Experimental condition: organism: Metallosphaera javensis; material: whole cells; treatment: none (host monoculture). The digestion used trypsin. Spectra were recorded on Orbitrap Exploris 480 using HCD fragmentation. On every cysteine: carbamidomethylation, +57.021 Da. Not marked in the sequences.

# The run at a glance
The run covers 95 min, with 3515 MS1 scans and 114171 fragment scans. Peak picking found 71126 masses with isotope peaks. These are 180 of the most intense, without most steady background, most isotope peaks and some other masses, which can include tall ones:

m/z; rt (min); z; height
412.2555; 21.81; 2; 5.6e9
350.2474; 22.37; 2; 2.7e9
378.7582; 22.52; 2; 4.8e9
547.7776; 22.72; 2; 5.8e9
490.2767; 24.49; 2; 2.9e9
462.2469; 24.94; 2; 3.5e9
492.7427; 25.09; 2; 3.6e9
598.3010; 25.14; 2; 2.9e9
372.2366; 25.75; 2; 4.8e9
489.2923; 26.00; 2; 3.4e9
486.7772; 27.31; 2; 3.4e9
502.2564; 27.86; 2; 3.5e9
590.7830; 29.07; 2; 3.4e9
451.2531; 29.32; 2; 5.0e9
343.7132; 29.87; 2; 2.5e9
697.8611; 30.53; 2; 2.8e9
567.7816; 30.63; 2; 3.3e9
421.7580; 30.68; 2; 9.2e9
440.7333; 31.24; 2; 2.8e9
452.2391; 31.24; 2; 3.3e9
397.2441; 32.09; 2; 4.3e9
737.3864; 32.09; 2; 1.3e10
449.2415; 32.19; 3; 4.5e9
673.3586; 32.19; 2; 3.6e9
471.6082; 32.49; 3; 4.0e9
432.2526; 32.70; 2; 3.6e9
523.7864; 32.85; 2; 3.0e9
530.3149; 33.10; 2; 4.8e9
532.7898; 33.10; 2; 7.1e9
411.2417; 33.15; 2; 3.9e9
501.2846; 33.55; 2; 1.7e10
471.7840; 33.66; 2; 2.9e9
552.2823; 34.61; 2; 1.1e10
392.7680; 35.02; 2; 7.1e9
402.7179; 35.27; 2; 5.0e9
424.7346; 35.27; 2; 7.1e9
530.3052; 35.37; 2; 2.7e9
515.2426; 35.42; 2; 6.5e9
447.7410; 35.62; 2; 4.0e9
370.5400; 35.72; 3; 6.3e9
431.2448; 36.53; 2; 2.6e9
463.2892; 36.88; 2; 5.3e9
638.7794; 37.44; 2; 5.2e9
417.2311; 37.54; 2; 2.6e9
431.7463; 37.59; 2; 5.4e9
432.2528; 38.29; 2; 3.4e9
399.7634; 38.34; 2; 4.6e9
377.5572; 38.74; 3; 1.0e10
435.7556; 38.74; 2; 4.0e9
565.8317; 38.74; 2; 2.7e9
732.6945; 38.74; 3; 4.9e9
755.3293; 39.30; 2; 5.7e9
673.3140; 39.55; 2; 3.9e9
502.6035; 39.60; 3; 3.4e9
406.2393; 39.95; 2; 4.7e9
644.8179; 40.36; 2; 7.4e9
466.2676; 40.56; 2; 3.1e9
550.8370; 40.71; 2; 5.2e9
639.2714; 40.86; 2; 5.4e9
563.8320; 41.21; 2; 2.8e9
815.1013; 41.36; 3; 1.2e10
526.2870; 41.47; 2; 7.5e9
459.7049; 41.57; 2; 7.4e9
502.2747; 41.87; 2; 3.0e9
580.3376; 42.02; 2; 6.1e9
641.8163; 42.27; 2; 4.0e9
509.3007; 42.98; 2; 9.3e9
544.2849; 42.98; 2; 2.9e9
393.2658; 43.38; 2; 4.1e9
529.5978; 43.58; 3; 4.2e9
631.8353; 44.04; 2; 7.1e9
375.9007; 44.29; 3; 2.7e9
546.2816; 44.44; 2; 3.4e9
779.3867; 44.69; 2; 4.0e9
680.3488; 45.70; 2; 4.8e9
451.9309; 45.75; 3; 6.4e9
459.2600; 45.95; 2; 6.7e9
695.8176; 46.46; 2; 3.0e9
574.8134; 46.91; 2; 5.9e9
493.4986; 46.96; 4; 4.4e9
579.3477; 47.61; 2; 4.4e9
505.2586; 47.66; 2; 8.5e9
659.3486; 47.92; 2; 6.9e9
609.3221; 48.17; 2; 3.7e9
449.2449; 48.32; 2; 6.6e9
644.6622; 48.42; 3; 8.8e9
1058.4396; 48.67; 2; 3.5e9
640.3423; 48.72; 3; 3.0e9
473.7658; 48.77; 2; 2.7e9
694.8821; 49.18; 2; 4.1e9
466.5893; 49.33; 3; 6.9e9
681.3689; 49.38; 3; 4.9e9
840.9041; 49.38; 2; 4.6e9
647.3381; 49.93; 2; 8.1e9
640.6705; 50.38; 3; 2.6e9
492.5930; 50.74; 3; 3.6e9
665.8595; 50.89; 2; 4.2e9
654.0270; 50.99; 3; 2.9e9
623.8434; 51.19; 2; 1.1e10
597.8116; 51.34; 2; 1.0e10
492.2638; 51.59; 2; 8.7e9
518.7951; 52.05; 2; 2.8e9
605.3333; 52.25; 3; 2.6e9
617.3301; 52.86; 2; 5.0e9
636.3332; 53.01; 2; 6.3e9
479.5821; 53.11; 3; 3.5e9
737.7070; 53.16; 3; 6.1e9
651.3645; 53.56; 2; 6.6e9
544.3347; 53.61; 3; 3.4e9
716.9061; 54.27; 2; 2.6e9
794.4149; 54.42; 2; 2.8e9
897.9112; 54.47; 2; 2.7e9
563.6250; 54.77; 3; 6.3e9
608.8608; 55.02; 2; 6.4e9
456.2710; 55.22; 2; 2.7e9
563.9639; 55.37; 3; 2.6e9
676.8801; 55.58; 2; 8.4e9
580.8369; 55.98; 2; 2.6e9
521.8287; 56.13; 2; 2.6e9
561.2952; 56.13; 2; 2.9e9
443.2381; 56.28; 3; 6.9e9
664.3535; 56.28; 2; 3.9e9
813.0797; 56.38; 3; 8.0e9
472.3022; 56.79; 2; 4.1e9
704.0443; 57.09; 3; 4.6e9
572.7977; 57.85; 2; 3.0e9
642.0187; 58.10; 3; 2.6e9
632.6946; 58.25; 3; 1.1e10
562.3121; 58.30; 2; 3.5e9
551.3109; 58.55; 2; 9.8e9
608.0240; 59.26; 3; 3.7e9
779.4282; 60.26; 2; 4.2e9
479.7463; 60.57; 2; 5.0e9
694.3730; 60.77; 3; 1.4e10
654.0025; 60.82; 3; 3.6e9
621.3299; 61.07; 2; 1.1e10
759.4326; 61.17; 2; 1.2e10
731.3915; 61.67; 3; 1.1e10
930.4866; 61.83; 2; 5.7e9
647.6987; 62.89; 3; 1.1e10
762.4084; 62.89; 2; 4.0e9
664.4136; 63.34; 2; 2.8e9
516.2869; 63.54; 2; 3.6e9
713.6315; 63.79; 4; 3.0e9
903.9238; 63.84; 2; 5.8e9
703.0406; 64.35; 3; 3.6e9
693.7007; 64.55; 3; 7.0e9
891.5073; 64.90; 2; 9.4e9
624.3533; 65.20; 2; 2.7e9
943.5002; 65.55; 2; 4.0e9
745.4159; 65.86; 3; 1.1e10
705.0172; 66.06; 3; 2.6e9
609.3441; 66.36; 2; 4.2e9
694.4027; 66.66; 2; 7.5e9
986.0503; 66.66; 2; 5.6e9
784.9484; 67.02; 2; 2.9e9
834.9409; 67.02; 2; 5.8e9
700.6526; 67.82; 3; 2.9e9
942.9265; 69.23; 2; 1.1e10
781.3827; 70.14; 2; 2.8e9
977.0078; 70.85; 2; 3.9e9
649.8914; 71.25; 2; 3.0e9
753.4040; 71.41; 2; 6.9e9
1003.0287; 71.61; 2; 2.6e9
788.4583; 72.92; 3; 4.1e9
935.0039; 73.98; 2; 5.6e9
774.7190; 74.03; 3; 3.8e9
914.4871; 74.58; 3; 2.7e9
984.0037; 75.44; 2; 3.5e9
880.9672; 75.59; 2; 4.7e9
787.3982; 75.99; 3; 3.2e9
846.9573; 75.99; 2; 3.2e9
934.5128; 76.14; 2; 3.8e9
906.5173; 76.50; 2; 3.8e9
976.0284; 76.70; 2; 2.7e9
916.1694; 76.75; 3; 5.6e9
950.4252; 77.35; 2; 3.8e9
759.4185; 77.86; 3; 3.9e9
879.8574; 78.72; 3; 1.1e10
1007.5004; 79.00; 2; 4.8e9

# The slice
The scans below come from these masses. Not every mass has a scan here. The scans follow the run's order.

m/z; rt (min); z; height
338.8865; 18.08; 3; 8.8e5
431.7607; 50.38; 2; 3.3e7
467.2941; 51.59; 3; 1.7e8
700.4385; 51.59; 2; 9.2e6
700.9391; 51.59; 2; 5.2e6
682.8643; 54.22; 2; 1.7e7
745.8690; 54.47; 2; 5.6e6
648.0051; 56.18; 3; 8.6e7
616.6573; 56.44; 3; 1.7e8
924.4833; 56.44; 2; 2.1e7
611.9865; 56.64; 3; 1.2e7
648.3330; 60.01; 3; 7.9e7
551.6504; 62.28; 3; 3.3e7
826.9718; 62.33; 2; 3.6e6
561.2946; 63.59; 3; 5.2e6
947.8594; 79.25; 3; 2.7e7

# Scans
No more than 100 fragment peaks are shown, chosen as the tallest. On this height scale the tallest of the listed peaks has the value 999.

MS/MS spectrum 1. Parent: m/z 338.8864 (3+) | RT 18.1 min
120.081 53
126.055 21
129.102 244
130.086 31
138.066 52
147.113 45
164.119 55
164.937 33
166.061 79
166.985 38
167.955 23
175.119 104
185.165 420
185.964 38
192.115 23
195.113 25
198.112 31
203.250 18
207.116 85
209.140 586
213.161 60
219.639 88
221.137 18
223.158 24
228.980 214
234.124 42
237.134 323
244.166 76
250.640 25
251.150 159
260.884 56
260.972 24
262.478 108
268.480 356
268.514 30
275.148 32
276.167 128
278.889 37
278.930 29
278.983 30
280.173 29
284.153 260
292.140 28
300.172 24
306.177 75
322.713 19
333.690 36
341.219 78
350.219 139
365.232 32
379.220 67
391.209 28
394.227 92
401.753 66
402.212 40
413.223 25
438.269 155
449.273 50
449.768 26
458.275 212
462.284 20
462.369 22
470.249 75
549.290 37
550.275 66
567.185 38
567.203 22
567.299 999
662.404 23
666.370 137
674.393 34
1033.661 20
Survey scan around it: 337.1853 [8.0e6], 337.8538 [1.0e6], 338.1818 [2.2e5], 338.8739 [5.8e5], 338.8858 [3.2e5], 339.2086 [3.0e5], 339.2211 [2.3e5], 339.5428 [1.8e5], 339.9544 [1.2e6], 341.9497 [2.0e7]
Interpretation: VIKVHPPPK 99%
Labelled peaks: a2 at 185.165, y1-H2O at 129.102, y4 at 438.269, y4(2+) at 219.639, y3 at 341.219, y2 at 244.166, y7(2+) at 401.753, b2 at 213.161, y1 at 147.113, y6 at 674.393, y1-NH3 at 130.086
Likely interfering peptide: VLHVPGHTR [z=3] - y1 at 175.119, y2 at 276.167, b3 at 350.219, y3 at 413.223, y4 at 470.249, y5 at 567.299, y6 at 666.370

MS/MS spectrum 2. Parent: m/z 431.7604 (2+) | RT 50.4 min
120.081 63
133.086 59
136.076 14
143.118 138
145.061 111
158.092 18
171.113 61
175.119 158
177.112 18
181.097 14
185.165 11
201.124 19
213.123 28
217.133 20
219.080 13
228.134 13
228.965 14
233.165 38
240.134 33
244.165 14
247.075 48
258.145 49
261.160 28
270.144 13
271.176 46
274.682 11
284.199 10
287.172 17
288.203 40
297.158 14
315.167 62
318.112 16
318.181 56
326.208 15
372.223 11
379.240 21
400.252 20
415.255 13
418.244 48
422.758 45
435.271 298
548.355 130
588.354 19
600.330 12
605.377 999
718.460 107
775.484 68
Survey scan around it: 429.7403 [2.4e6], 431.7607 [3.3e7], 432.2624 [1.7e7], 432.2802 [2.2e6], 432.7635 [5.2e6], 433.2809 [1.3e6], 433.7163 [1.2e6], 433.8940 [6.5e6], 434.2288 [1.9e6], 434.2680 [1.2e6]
Interpretation: SGLGIFIR 99%
Labelled peaks: y5 at 605.377, y3 at 435.271, y1 at 175.119, GL-CO internal at 143.118, y4 at 548.355, b2 at 145.061, y6 at 718.460, y7 at 775.484, imm. F at 120.081, b4 at 315.167, GL internal at 171.113, GIF internal at 318.181, b3 at 258.145, y3-NH3 at 418.244, y2-NH3 at 271.176, precursor-H2O(2+) at 422.758, y2 at 288.203, IF-CO internal at 233.165, b3-H2O at 240.134, IF internal at 261.160, y5-NH3 at 588.354, y1-NH3 at 158.092, a4 at 287.172, b4-H2O at 297.158, GLG internal at 228.134, y4(2+) at 274.682, LGI internal at 284.199

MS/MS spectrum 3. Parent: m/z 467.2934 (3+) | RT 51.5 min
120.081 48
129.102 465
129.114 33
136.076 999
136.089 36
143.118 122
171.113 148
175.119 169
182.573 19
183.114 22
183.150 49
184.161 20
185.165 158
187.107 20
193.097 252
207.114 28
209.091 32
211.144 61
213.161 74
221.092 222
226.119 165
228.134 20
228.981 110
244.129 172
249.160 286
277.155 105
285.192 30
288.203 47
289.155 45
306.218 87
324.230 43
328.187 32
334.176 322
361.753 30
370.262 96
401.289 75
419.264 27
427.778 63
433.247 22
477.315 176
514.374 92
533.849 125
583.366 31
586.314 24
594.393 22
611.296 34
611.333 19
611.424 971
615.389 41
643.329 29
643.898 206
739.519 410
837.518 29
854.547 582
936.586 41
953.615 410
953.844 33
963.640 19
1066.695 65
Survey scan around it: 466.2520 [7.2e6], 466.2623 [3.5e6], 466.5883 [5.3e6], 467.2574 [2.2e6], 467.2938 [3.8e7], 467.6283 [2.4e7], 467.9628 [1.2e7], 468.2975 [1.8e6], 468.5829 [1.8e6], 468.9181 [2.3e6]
Interpretation: LGYIVDKPLLLR 99%
Labelled peaks: imm. Y at 136.076, y5 at 611.424, y7 at 854.547, y8 at 953.615, y6 at 739.519, b3 at 334.176, YI-CO internal at 249.160, GY-CO internal at 193.097, GY internal at 221.092, y11(2+) at 643.898, y8(2+) at 477.315, DK internal at 244.129, y1 at 175.119, IV-CO internal at 185.165, b2 at 171.113, y9(2+) at 533.849, a2 at 143.118, YI internal at 277.155, y6(2+) at 370.262, y4 at 514.374, y5(2+) at 306.218, y3 at 401.289, IV internal at 213.161, y9 at 1066.695, y7(2+) at 427.778, PL internal at 211.144, PL-CO internal at 183.150, y2 at 288.203, PLL internal at 324.230, y8-NH3 at 936.586, y10(2+) at 615.389, y2-NH3(2+) at 136.089, imm. R at 129.114, IVD internal at 328.187, y6-NH3(2+) at 361.753, y7-NH3 at 837.518, y7-NH3(2+) at 419.264, y5-NH3 at 594.393, GYIV internal at 433.247

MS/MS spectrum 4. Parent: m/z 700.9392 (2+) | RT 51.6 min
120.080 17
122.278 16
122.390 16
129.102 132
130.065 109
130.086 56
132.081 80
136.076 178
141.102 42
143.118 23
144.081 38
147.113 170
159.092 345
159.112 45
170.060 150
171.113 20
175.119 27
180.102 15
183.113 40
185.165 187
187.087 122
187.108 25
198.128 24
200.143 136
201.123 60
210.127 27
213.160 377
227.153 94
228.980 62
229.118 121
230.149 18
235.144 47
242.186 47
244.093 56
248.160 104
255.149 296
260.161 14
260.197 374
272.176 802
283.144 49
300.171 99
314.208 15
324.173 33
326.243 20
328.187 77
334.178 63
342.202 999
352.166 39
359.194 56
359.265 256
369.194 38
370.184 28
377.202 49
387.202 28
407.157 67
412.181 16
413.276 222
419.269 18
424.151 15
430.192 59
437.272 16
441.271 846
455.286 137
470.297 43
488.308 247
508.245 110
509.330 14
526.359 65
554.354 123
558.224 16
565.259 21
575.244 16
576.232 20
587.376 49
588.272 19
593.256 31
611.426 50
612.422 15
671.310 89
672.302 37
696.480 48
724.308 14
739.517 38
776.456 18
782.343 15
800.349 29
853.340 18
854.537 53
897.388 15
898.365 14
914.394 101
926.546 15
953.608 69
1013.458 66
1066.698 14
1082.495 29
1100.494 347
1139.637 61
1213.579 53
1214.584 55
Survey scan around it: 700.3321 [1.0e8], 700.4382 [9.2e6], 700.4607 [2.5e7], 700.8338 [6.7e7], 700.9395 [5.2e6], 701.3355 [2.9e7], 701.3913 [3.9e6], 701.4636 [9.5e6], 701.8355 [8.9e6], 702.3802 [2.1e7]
Interpretation: LGYIVDKPLLLR via the M+1 peak 65% / something unlisted 35%
Labelled peaks: imm. Y at 136.076, y8 at 953.608, b3 at 334.178, y7 at 854.537, y5 at 611.426, y6 at 739.517, y1 at 175.119, a2 at 143.118, b2 at 171.113, y7-NH3(2+) at 419.269, y9 at 1066.698

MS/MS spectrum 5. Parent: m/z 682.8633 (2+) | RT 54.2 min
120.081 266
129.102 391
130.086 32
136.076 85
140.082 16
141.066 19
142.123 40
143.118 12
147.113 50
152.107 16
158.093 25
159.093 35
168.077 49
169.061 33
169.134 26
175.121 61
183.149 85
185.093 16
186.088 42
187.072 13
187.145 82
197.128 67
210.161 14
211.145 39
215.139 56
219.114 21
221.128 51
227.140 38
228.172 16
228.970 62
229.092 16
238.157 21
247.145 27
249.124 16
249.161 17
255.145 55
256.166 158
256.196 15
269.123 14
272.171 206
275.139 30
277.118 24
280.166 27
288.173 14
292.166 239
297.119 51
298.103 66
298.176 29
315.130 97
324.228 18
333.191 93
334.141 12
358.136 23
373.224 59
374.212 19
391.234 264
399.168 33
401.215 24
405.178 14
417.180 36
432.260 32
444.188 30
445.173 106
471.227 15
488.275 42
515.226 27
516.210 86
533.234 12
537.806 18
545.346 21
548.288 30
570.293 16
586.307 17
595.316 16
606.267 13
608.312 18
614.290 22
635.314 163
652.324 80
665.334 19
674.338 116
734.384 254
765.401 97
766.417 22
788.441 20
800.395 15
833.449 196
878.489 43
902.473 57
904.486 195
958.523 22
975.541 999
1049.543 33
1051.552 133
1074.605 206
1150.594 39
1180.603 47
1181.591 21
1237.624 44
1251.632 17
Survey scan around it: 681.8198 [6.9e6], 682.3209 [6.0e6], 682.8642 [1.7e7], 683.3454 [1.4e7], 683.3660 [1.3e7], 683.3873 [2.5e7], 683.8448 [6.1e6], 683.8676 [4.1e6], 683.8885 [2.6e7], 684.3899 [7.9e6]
Interpretation: LTTFNNELVWK 99%
Labelled peaks: y1-H2O at 129.102, imm. F at 120.081, y2 at 333.191, a2 at 187.145, b2-H2O at 197.128, y7 at 902.473, b2 at 215.139, y1 at 147.113, y9 at 1150.594, imm. W at 159.093, y8 at 1049.543, y1-NH3 at 130.086, y3 at 432.260, b3-H2O at 298.176, y4 at 545.346, y10 at 1251.632
Likely interfering peptide: QGEFAVVSFEPR [z=2] - y1 at 175.121, b2 at 186.088, y2 at 272.171, b3 at 315.130, y3 at 401.215, b5 at 533.234, y5 at 635.314, y6 at 734.384, y7 at 833.449, y8 at 904.486, y9 at 1051.552, y10 at 1180.603, y11 at 1237.624

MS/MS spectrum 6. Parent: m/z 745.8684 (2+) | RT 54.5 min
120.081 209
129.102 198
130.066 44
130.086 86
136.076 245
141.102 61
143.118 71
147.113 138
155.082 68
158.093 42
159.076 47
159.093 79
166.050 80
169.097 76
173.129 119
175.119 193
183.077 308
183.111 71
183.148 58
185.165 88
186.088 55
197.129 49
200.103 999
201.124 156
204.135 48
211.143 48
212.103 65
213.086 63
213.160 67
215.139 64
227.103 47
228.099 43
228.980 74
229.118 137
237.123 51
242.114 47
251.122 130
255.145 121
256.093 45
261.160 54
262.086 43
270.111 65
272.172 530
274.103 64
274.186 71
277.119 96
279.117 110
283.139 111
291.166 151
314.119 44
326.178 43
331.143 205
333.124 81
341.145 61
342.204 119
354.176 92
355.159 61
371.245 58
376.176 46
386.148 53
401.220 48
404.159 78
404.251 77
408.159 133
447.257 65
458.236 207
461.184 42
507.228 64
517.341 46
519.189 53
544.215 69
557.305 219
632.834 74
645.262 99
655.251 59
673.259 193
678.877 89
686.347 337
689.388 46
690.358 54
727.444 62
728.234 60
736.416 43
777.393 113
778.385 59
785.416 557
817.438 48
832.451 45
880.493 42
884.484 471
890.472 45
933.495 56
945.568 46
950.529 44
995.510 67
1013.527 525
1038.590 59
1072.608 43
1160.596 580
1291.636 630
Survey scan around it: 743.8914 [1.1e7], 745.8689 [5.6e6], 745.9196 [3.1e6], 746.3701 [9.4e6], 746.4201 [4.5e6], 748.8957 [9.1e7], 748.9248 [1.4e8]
Interpretation: AQMFEVVEVGEPR 99%
Labelled peaks: b2 at 200.103, y11 at 1291.636, y10 at 1160.596, y7 at 785.416, y2 at 272.172, y9 at 1013.527, y8 at 884.484, y6 at 686.347, b2-NH3 at 183.077, y5 at 557.305, imm. F at 120.081, y4 at 458.236, b3 at 331.143, y1 at 175.119, EV-CO internal at 201.124, EV internal at 229.118, MFE internal at 408.159, MF-CO internal at 251.122, y2-NH3 at 255.145, MF internal at 279.117, FE internal at 277.119, y9-H2O at 995.510, MFEV internal at 507.228, EP internal at 227.103, b3-NH3 at 314.119, b4-NH3 at 461.184, y1-NH3 at 158.093

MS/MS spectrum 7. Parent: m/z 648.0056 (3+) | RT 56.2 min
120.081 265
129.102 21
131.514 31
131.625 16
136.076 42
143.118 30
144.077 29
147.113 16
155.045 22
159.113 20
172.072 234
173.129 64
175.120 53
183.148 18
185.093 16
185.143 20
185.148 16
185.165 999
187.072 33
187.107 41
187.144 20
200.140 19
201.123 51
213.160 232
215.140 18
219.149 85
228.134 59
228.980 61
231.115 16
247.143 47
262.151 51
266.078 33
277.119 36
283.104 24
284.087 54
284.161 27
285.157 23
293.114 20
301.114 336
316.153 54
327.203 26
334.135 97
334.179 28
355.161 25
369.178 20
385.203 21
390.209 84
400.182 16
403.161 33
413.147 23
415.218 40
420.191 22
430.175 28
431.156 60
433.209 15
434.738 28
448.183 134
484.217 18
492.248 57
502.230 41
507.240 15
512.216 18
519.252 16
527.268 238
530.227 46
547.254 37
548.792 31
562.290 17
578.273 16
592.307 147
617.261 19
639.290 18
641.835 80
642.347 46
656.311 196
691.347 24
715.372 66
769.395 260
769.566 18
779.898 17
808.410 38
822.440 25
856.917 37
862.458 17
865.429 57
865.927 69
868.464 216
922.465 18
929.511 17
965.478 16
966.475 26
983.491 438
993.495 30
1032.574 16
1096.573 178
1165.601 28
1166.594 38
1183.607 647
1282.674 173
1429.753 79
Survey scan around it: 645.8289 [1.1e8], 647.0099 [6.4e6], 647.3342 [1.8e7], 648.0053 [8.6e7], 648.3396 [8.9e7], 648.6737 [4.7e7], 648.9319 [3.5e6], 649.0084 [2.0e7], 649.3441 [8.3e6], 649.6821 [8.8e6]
Interpretation: VINGEFVSIDVLEHQSR 99%
Labelled peaks: a2 at 185.165, y10 at 1183.607, y8 at 983.491, NGE internal at 301.114, imm. F at 120.081, y6 at 769.395, y4 at 527.268, NG internal at 172.072, b2 at 213.160, y7 at 868.464, y5 at 656.311, y9 at 1096.573, y11 at 1282.674, y10(2+) at 592.307, NGEF internal at 448.183, FV-CO internal at 219.149, y3 at 390.209, y11(2+) at 641.835, y12 at 1429.753, y15(2+) isotope at 865.927, y12(2+) at 715.372, SI-CO internal at 173.129, IN internal at 228.134, y15(2+) at 865.429, y8(2+) at 492.248, y1 at 175.120, y2 at 262.151, SI internal at 201.123, FV internal at 247.143, VS internal at 187.107, VSID internal at 415.218, y10-H2O isotope at 1166.594, y14(2+) at 808.410, y15-NH3(2+) at 856.917, EF internal at 277.119, GE internal at 187.072, y9(2+) at 548.792, NG-CO internal at 144.077, FVS internal at 334.179, y7(2+) at 434.738, y10-H2O at 1165.601, b3 at 327.203, y8-NH3 at 966.475, NGE-H2O internal at 283.104, ING internal at 285.157, y6(2+) at 385.203, VS-CO internal at 159.113, IN-CO internal at 200.140, y5-NH3 at 639.290, y13(2+) at 779.898, y8-H2O at 965.478, GEFV internal at 433.209

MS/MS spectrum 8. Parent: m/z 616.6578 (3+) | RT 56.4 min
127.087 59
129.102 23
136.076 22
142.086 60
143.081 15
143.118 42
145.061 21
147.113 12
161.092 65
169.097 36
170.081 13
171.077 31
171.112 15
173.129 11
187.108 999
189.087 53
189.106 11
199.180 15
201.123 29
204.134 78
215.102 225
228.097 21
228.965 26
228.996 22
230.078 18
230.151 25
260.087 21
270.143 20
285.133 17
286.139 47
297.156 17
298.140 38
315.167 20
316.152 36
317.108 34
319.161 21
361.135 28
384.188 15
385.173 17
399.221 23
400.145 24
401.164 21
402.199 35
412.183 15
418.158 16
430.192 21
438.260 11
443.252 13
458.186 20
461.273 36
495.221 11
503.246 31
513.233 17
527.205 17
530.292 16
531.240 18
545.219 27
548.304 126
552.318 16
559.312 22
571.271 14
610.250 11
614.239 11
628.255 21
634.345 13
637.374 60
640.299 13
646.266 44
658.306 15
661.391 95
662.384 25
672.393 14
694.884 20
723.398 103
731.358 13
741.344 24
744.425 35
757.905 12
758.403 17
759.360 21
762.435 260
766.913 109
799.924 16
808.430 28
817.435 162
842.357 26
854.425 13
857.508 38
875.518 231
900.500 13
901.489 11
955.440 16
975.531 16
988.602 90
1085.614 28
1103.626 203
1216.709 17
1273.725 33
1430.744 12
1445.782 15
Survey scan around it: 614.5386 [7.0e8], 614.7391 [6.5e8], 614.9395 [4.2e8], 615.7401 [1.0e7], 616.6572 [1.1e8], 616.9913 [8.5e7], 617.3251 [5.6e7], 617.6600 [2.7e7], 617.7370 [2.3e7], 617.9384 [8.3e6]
Interpretation: DVTSGDGIDILTISK(+14.02)DGK 80% / DVTSGDGIDILTISKD(+14.02)GK 10%
Positional isomers that this scan does not fully resolve.
Labelled peaks, assuming the first: a2 at 187.108, y7 at 762.435, y8 at 875.518, b2 at 215.102, y10 at 1103.626, y16(2+) at 817.435, y5 at 548.304, y15(2+) at 766.913, y14(2+) at 723.398, y6 at 661.391, y9 at 988.602, y2 at 204.134, TS-CO internal at 161.092, y12(2+) at 637.374, TS internal at 189.087, DGI internal at 286.139, GI-CO internal at 143.118, y8-H2O at 857.508, b3-H2O at 298.140, y4 at 461.273, b3 at 316.152, SK(+14.02)DG internal at 402.199, y7-H2O at 744.425, SGDG internal at 317.108, y12 at 1273.725, TS-H2O internal at 171.077, VT internal at 201.123, y10-H2O at 1085.614, TSGD internal at 361.135, y16-H2O(2+) at 808.430, b9-H2O at 842.357, SK(+14.02) internal at 230.151, y1-H2O at 129.102, GIDI internal at 399.221, SGD internal at 260.087, y3 at 319.161, DGID internal at 401.164, SG internal at 145.061, K(+14.02)DG internal at 315.167, y13(2+) at 694.884, GDG internal at 230.078, y11 at 1216.709, y15-NH3(2+) at 758.403, b4-H2O at 385.173, y5-H2O at 530.292, b10-H2O at 955.440, y10(2+) at 552.318, y14 at 1445.782, GI internal at 171.112, DILT internal at 443.252, y15-H2O(2+) at 757.905, y1 at 147.113, b7-H2O at 614.239, VT-CO internal at 173.129, y8(2+) at 438.260

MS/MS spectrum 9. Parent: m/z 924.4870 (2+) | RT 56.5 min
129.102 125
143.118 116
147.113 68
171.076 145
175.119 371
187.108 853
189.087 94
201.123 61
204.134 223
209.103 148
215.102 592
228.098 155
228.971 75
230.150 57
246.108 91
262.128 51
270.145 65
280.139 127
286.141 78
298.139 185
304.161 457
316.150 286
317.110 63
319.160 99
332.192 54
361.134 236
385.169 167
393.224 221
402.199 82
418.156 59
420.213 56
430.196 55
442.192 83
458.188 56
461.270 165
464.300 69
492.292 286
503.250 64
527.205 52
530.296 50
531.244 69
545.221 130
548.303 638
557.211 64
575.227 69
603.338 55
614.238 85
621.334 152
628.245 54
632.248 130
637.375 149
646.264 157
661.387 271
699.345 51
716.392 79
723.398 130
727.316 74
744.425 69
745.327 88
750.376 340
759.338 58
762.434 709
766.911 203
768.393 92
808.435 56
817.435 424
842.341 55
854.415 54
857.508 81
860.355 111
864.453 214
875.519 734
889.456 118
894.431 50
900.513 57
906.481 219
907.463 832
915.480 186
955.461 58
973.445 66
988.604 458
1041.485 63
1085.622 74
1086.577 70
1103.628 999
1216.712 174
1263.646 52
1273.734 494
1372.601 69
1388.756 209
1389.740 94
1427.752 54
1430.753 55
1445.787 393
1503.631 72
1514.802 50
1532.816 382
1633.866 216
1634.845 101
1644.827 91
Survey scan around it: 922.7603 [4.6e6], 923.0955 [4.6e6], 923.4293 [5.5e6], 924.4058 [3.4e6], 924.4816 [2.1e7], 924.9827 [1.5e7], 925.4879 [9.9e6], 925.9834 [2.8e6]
Interpretation: DVTSGDGIDILTISK(+14.02)DGK 85% / something unlisted 15%
Labelled peaks: y10 at 1103.628, a2 at 187.108, y8 at 875.519, y7 at 762.434, y5 at 548.303, b2 at 215.102, y12 at 1273.734, y9 at 988.604, y16(2+) at 817.435, y14 at 1445.787, y15 at 1532.816, b3 at 316.150, y6 at 661.387, TSGD internal at 361.134, y2 at 204.134, y16 at 1633.866, y13 at 1388.756, y15(2+) at 766.911, precursor-H2O(2+) at 915.480, b3-H2O at 298.139, y11 at 1216.712, b4-H2O at 385.169, y4 at 461.270, TSG-H2O internal at 228.098, y12(2+) at 637.375, TS-H2O internal at 171.076, b7 at 632.248, y14(2+) at 723.398, y1-H2O at 129.102, b9 at 860.355, y3 at 319.160, TS internal at 189.087, b16 at 1644.827, TSG internal at 246.108, b8 at 745.327, b7-H2O at 614.238, b5-H2O at 442.192, SK(+14.02)DG internal at 402.199, y8-H2O at 857.508, DGI internal at 286.141, y10-H2O at 1085.622, y7-H2O at 744.425, b6 at 575.227, y1 at 147.113, b10 at 973.445, SGDG internal at 317.110, VT internal at 201.123, SK(+14.02) internal at 230.150, y16-H2O(2+) at 808.435, y5-H2O at 530.296, y15-H2O at 1514.802

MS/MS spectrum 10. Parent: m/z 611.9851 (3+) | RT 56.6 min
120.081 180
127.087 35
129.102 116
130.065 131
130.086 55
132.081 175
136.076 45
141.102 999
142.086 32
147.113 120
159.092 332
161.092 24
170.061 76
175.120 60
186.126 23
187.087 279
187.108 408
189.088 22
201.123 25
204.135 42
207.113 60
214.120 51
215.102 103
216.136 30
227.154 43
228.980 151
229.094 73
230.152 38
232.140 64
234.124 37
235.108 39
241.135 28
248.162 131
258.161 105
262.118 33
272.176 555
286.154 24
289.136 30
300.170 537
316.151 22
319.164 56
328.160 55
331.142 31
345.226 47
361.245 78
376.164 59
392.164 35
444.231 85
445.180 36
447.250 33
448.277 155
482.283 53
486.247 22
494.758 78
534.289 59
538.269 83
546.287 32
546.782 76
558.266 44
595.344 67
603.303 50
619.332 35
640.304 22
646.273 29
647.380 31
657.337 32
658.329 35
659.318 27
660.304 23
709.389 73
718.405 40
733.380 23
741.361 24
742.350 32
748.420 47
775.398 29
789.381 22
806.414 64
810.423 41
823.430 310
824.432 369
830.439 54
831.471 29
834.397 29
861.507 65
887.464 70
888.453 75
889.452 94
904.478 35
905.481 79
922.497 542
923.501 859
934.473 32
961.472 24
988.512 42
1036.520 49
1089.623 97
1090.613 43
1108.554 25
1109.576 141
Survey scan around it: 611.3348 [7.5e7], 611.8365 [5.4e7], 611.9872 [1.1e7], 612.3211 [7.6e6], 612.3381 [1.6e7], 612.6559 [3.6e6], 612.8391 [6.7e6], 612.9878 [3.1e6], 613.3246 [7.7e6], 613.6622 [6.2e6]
Compared with scan 9, the neutral mass is about 14.03 Da lighter. The peaks in common include scan 9's b2, b3, y1, y2 and y3. Shifted by that mass: scan 9's y4 to 447.250, y5 to 534.289, y7 to 748.420, y8 to 861.507, y10 to 1089.623.
Interpretation: DVTSGDGIDILTISKDGK 90%
Labelled peaks: a2 at 187.108, y1 at 147.113, y1-H2O at 129.102, b2 at 215.102, y10 at 1089.623, y8 at 861.507, y5 at 534.289, y3 at 319.164, y1-NH3 at 130.086, y7 at 748.420, y2 at 204.135, y16(2+) at 810.423, y4 at 447.250, y6 at 647.380, b3 at 316.151

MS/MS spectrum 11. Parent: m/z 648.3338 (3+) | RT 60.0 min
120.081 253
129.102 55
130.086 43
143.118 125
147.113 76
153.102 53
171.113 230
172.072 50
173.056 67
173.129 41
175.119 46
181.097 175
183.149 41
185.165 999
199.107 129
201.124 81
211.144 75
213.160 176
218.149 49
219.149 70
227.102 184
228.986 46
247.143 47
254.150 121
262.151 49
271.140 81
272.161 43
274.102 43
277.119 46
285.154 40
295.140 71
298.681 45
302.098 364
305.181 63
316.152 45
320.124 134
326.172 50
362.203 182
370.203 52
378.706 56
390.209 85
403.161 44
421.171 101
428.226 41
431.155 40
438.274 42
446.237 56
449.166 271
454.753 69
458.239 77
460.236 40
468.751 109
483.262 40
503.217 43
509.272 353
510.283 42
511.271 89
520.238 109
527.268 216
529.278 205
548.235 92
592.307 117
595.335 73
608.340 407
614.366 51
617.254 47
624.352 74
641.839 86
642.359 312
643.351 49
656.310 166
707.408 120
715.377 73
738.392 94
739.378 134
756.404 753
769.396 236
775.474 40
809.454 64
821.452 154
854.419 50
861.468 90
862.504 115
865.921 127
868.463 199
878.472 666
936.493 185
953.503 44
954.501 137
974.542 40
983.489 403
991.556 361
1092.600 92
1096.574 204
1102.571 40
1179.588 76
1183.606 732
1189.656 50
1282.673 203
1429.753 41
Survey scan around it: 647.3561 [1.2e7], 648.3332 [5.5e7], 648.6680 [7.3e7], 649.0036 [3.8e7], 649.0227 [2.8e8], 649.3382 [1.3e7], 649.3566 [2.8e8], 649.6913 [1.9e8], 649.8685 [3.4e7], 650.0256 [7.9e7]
Compared with scan 7, the neutral mass is about 0.98 Da heavier. Recurring here: that scan's y8, y9, y10, y10(2+), y11, y11(2+), y12 and y12(2+). Shifted by that mass, divided by the ion's charge: that scan's y15(2+) to 865.921.
Interpretation: VIN(+0.98)GEFVSIDVLEHQSR 90%
Labelled peaks: a2 at 185.165, y10 at 1183.606, y8 at 983.489, N(+0.98)GE internal at 302.098, N(+0.98)GEF internal at 449.166, imm. F at 120.081, y6 at 769.396, y4 at 527.268, y9 at 1096.574, y11 at 1282.673, y7 at 868.463, b2 at 213.160, y5 at 656.310, y15(2+) at 865.921, y10(2+) at 592.307, y11(2+) at 641.839, y3 at 390.209, y12(2+) at 715.377, y2 at 262.151, y1 at 175.119, SID internal at 316.152, y12 at 1429.753

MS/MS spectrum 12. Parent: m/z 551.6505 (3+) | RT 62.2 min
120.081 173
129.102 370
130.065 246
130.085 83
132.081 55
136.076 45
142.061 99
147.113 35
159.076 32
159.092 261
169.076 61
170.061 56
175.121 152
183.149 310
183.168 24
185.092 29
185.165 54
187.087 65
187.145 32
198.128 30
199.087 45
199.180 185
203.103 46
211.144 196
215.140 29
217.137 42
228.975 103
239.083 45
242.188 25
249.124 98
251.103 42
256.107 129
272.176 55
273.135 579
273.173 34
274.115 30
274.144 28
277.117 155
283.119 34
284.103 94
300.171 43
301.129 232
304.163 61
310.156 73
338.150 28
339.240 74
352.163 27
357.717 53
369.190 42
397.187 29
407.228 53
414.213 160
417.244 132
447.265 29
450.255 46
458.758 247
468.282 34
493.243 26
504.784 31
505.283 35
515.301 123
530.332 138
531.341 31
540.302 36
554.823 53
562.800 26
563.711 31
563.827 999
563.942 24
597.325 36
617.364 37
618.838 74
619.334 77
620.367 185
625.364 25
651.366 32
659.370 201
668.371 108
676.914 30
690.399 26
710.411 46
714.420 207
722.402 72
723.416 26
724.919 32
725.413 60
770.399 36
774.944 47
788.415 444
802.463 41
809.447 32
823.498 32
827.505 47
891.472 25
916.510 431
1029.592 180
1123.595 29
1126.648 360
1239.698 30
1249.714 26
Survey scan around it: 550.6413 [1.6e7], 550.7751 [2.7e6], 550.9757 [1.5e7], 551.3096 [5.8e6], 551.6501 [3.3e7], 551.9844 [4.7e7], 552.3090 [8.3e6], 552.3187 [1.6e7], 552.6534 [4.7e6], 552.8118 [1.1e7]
Interpretation: NWLIPLKEEILER 99%
Labelled peaks: y9(2+) at 563.827, a2 at 273.135, y6 at 788.415, y7 at 916.510, y9 at 1126.648, IP-CO internal at 183.149, imm. W at 159.092, y7(2+) at 458.758, b2 at 301.129, y5 at 659.370, IP internal at 211.144, y10(2+) at 620.367, y8 at 1029.592, b3 at 414.213, y1 at 175.121, y4 at 530.332, y3 at 417.244, y8(2+) at 515.301, b2-NH3 at 284.103, PLK internal at 339.240, y2 at 304.163, WL-CO internal at 272.176, y9-H2O(2+) at 554.823, PLKEEI internal at 710.411, WL internal at 300.171, y6-H2O at 770.399, PLKEE internal at 597.325, PLKE internal at 468.282, b2-H2O at 283.119, y11(2+) at 676.914, b3-NH3 at 397.187, LK internal at 242.188
Likely interfering peptide: FELPPLPYK [z=2] - y1 at 147.113, b2 at 277.117, y3 at 407.228, y5 at 617.364, y6 at 714.420, y7 at 827.505

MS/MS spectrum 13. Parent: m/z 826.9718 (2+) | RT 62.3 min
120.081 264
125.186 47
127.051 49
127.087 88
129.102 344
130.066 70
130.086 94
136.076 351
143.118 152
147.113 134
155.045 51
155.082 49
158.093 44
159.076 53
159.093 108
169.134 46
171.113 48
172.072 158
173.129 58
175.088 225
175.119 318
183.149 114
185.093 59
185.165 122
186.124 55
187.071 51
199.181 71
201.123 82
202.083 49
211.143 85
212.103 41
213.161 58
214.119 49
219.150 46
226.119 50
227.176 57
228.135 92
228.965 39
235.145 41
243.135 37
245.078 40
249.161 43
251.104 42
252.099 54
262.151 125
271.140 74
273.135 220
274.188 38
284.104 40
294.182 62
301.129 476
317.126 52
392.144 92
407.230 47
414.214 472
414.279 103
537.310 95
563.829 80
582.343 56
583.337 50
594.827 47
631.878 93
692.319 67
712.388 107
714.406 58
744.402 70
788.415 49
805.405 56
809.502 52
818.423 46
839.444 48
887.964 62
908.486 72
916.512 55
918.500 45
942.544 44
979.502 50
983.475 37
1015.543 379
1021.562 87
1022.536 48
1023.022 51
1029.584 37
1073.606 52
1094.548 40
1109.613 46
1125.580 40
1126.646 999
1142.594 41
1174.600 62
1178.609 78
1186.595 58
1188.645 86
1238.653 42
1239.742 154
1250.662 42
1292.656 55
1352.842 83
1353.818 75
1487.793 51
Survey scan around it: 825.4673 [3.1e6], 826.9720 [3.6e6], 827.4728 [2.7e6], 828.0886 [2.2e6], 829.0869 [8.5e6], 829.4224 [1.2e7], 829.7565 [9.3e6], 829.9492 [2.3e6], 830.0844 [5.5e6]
Same neutral mass as scan 12, in a different charge state and at about the same time. Shared peaks include that scan's b2, b3, y1, y6, y7, y8, y9 and y9(2+).
Interpretation: NWLIPLKEEILER 99%
Labelled peaks: y9 at 1126.646, b2 at 301.129, b3 at 414.214, y1 at 175.119, a2 at 273.135, y10 at 1239.742, imm. W at 159.093, y9(2+) at 563.829, y7 at 916.512, y6 at 788.415, y9-NH3 at 1109.613, y1-NH3 at 158.093, b2-NH3 at 284.104, y8 at 1029.584

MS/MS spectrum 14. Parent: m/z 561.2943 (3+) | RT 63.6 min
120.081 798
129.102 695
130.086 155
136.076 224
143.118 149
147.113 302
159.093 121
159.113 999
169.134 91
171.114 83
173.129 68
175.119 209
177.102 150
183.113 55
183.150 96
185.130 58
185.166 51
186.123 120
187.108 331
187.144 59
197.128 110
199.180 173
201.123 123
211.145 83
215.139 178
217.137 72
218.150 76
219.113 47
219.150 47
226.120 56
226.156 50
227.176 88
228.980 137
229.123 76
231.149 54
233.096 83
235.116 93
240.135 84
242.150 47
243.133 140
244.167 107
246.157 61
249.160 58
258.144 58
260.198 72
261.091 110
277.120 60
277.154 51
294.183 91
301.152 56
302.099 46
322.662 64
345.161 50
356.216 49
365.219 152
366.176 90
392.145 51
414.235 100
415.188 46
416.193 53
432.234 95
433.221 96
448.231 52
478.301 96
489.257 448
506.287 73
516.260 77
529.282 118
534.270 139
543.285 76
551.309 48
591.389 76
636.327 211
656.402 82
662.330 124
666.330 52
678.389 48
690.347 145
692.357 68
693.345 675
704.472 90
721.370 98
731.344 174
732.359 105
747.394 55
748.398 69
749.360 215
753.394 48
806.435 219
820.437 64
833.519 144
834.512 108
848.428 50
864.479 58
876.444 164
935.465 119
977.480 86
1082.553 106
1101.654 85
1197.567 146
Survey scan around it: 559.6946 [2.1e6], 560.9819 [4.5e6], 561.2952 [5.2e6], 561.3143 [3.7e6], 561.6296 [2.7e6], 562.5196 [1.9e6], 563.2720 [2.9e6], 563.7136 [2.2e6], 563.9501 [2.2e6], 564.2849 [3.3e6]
Interpretation: NALGKDFEIGFGWAR via the M+1 peak 85% / something unlisted 15%
Labelled peaks: imm. F at 120.081, y6 at 693.345, y4 at 489.257, y7 at 806.435, y5 at 636.327, y1 at 175.119, y10 at 1197.567, imm. W at 159.093, y8 at 935.465, y9 at 1082.553, LGKD internal at 414.235, y3 at 432.234, y13(2+) at 748.398, y2 at 246.157, GKD internal at 301.152, DFE internal at 392.145, ALG internal at 242.150

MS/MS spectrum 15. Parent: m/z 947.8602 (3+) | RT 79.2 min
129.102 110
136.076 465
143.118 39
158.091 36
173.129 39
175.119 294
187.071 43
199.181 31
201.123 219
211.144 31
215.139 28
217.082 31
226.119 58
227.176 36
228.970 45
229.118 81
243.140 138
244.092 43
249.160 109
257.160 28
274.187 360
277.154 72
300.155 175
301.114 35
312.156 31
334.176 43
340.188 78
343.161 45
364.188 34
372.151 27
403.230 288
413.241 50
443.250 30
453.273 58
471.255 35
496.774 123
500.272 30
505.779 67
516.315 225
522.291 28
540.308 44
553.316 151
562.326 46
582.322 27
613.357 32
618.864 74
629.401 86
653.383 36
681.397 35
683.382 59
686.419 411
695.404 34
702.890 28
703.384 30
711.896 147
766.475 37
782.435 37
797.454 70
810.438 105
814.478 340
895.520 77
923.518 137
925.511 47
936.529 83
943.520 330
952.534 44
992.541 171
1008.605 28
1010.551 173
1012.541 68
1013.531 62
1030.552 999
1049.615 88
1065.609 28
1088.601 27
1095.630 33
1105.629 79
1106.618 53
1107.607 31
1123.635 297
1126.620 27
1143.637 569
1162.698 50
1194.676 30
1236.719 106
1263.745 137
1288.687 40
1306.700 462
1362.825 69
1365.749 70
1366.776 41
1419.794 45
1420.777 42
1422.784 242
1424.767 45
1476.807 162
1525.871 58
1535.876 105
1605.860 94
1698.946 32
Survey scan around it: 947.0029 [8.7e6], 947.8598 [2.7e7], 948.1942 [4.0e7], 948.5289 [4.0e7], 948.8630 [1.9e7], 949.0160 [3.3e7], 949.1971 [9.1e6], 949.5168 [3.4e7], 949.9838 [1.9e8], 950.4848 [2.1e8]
Interpretation: DINKPLELSLIEGLYLSEQGILEVR 99%
Labelled peaks: y9 at 1030.552, y10 at 1143.637, imm. Y at 136.076, y11 at 1306.700, y6 at 686.419, y2 at 274.187, y7 at 814.478, y8 at 943.520, b10 at 1123.635, y1 at 175.119, y3 at 403.230, b13 at 1422.784, y4 at 516.315, a2 at 201.123, IEG internal at 300.155, b9 at 1010.551, b9-H2O at 992.541, y13 at 1476.807, b10-H2O(2+) at 553.316, b13(2+) at 711.896, b8 at 923.518, b9-H2O(2+) at 496.774, LY-CO internal at 249.160, b11 at 1236.719, b14 at 1535.876, b7 at 810.438, y14 at 1605.860, y5 at 629.401, b2 at 229.118, b10-H2O at 1105.629, PLE internal at 340.188, a8 at 895.520, b11(2+) at 618.864, LY internal at 277.154, y7-NH3 at 797.454, y9-H2O at 1012.541, b9(2+) at 505.779, y9-NH3 at 1013.531, b12(2+) at 683.382, PLEL internal at 453.273, b10-NH3 at 1106.618, LIEG internal at 413.241, y8-H2O at 925.511, b10(2+) at 562.326, b3 at 343.161, y12 at 1419.794, EG internal at 187.071, GLY internal at 334.176, y11-H2O at 1288.687, a7 at 782.435, PLELSL internal at 653.383, LI internal at 227.176, y1-NH3 at 158.091, b4 at 471.255, b6 at 681.397, YLS internal at 364.188, b15 at 1698.946, SE internal at 217.082, LI-CO internal at 199.181, PL internal at 211.144, b13-NH3(2+) at 703.384, LELS internal at 443.250, y2-NH3 at 257.160, b13-H2O(2+) at 702.890, y10-NH3 at 1126.620

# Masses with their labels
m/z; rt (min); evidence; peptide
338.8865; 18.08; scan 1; VIKVHPPPK
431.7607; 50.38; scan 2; SGLGIFIR
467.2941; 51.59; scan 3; LGYIVDKPLLLR
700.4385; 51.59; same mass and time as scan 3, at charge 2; LGYIVDKPLLLR
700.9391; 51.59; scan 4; LGYIVDKPLLLR via the M+1 peak (uncertain)
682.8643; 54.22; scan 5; LTTFNNELVWK
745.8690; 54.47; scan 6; AQMFEVVEVGEPR
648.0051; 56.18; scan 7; VINGEFVSIDVLEHQSR
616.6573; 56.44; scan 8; DVTSGDGIDILTISK(+14.02)DGK (site uncertain)
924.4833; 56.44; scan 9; DVTSGDGIDILTISK(+14.02)DGK
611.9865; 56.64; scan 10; DVTSGDGIDILTISKDGK
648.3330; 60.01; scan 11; VIN(+0.98)GEFVSIDVLEHQSR
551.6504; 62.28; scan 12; NWLIPLKEEILER
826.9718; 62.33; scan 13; NWLIPLKEEILER
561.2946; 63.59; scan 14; NALGKDFEIGFGWAR via the M+1 peak
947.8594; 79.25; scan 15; DINKPLELSLIEGLYLSEQGILEVR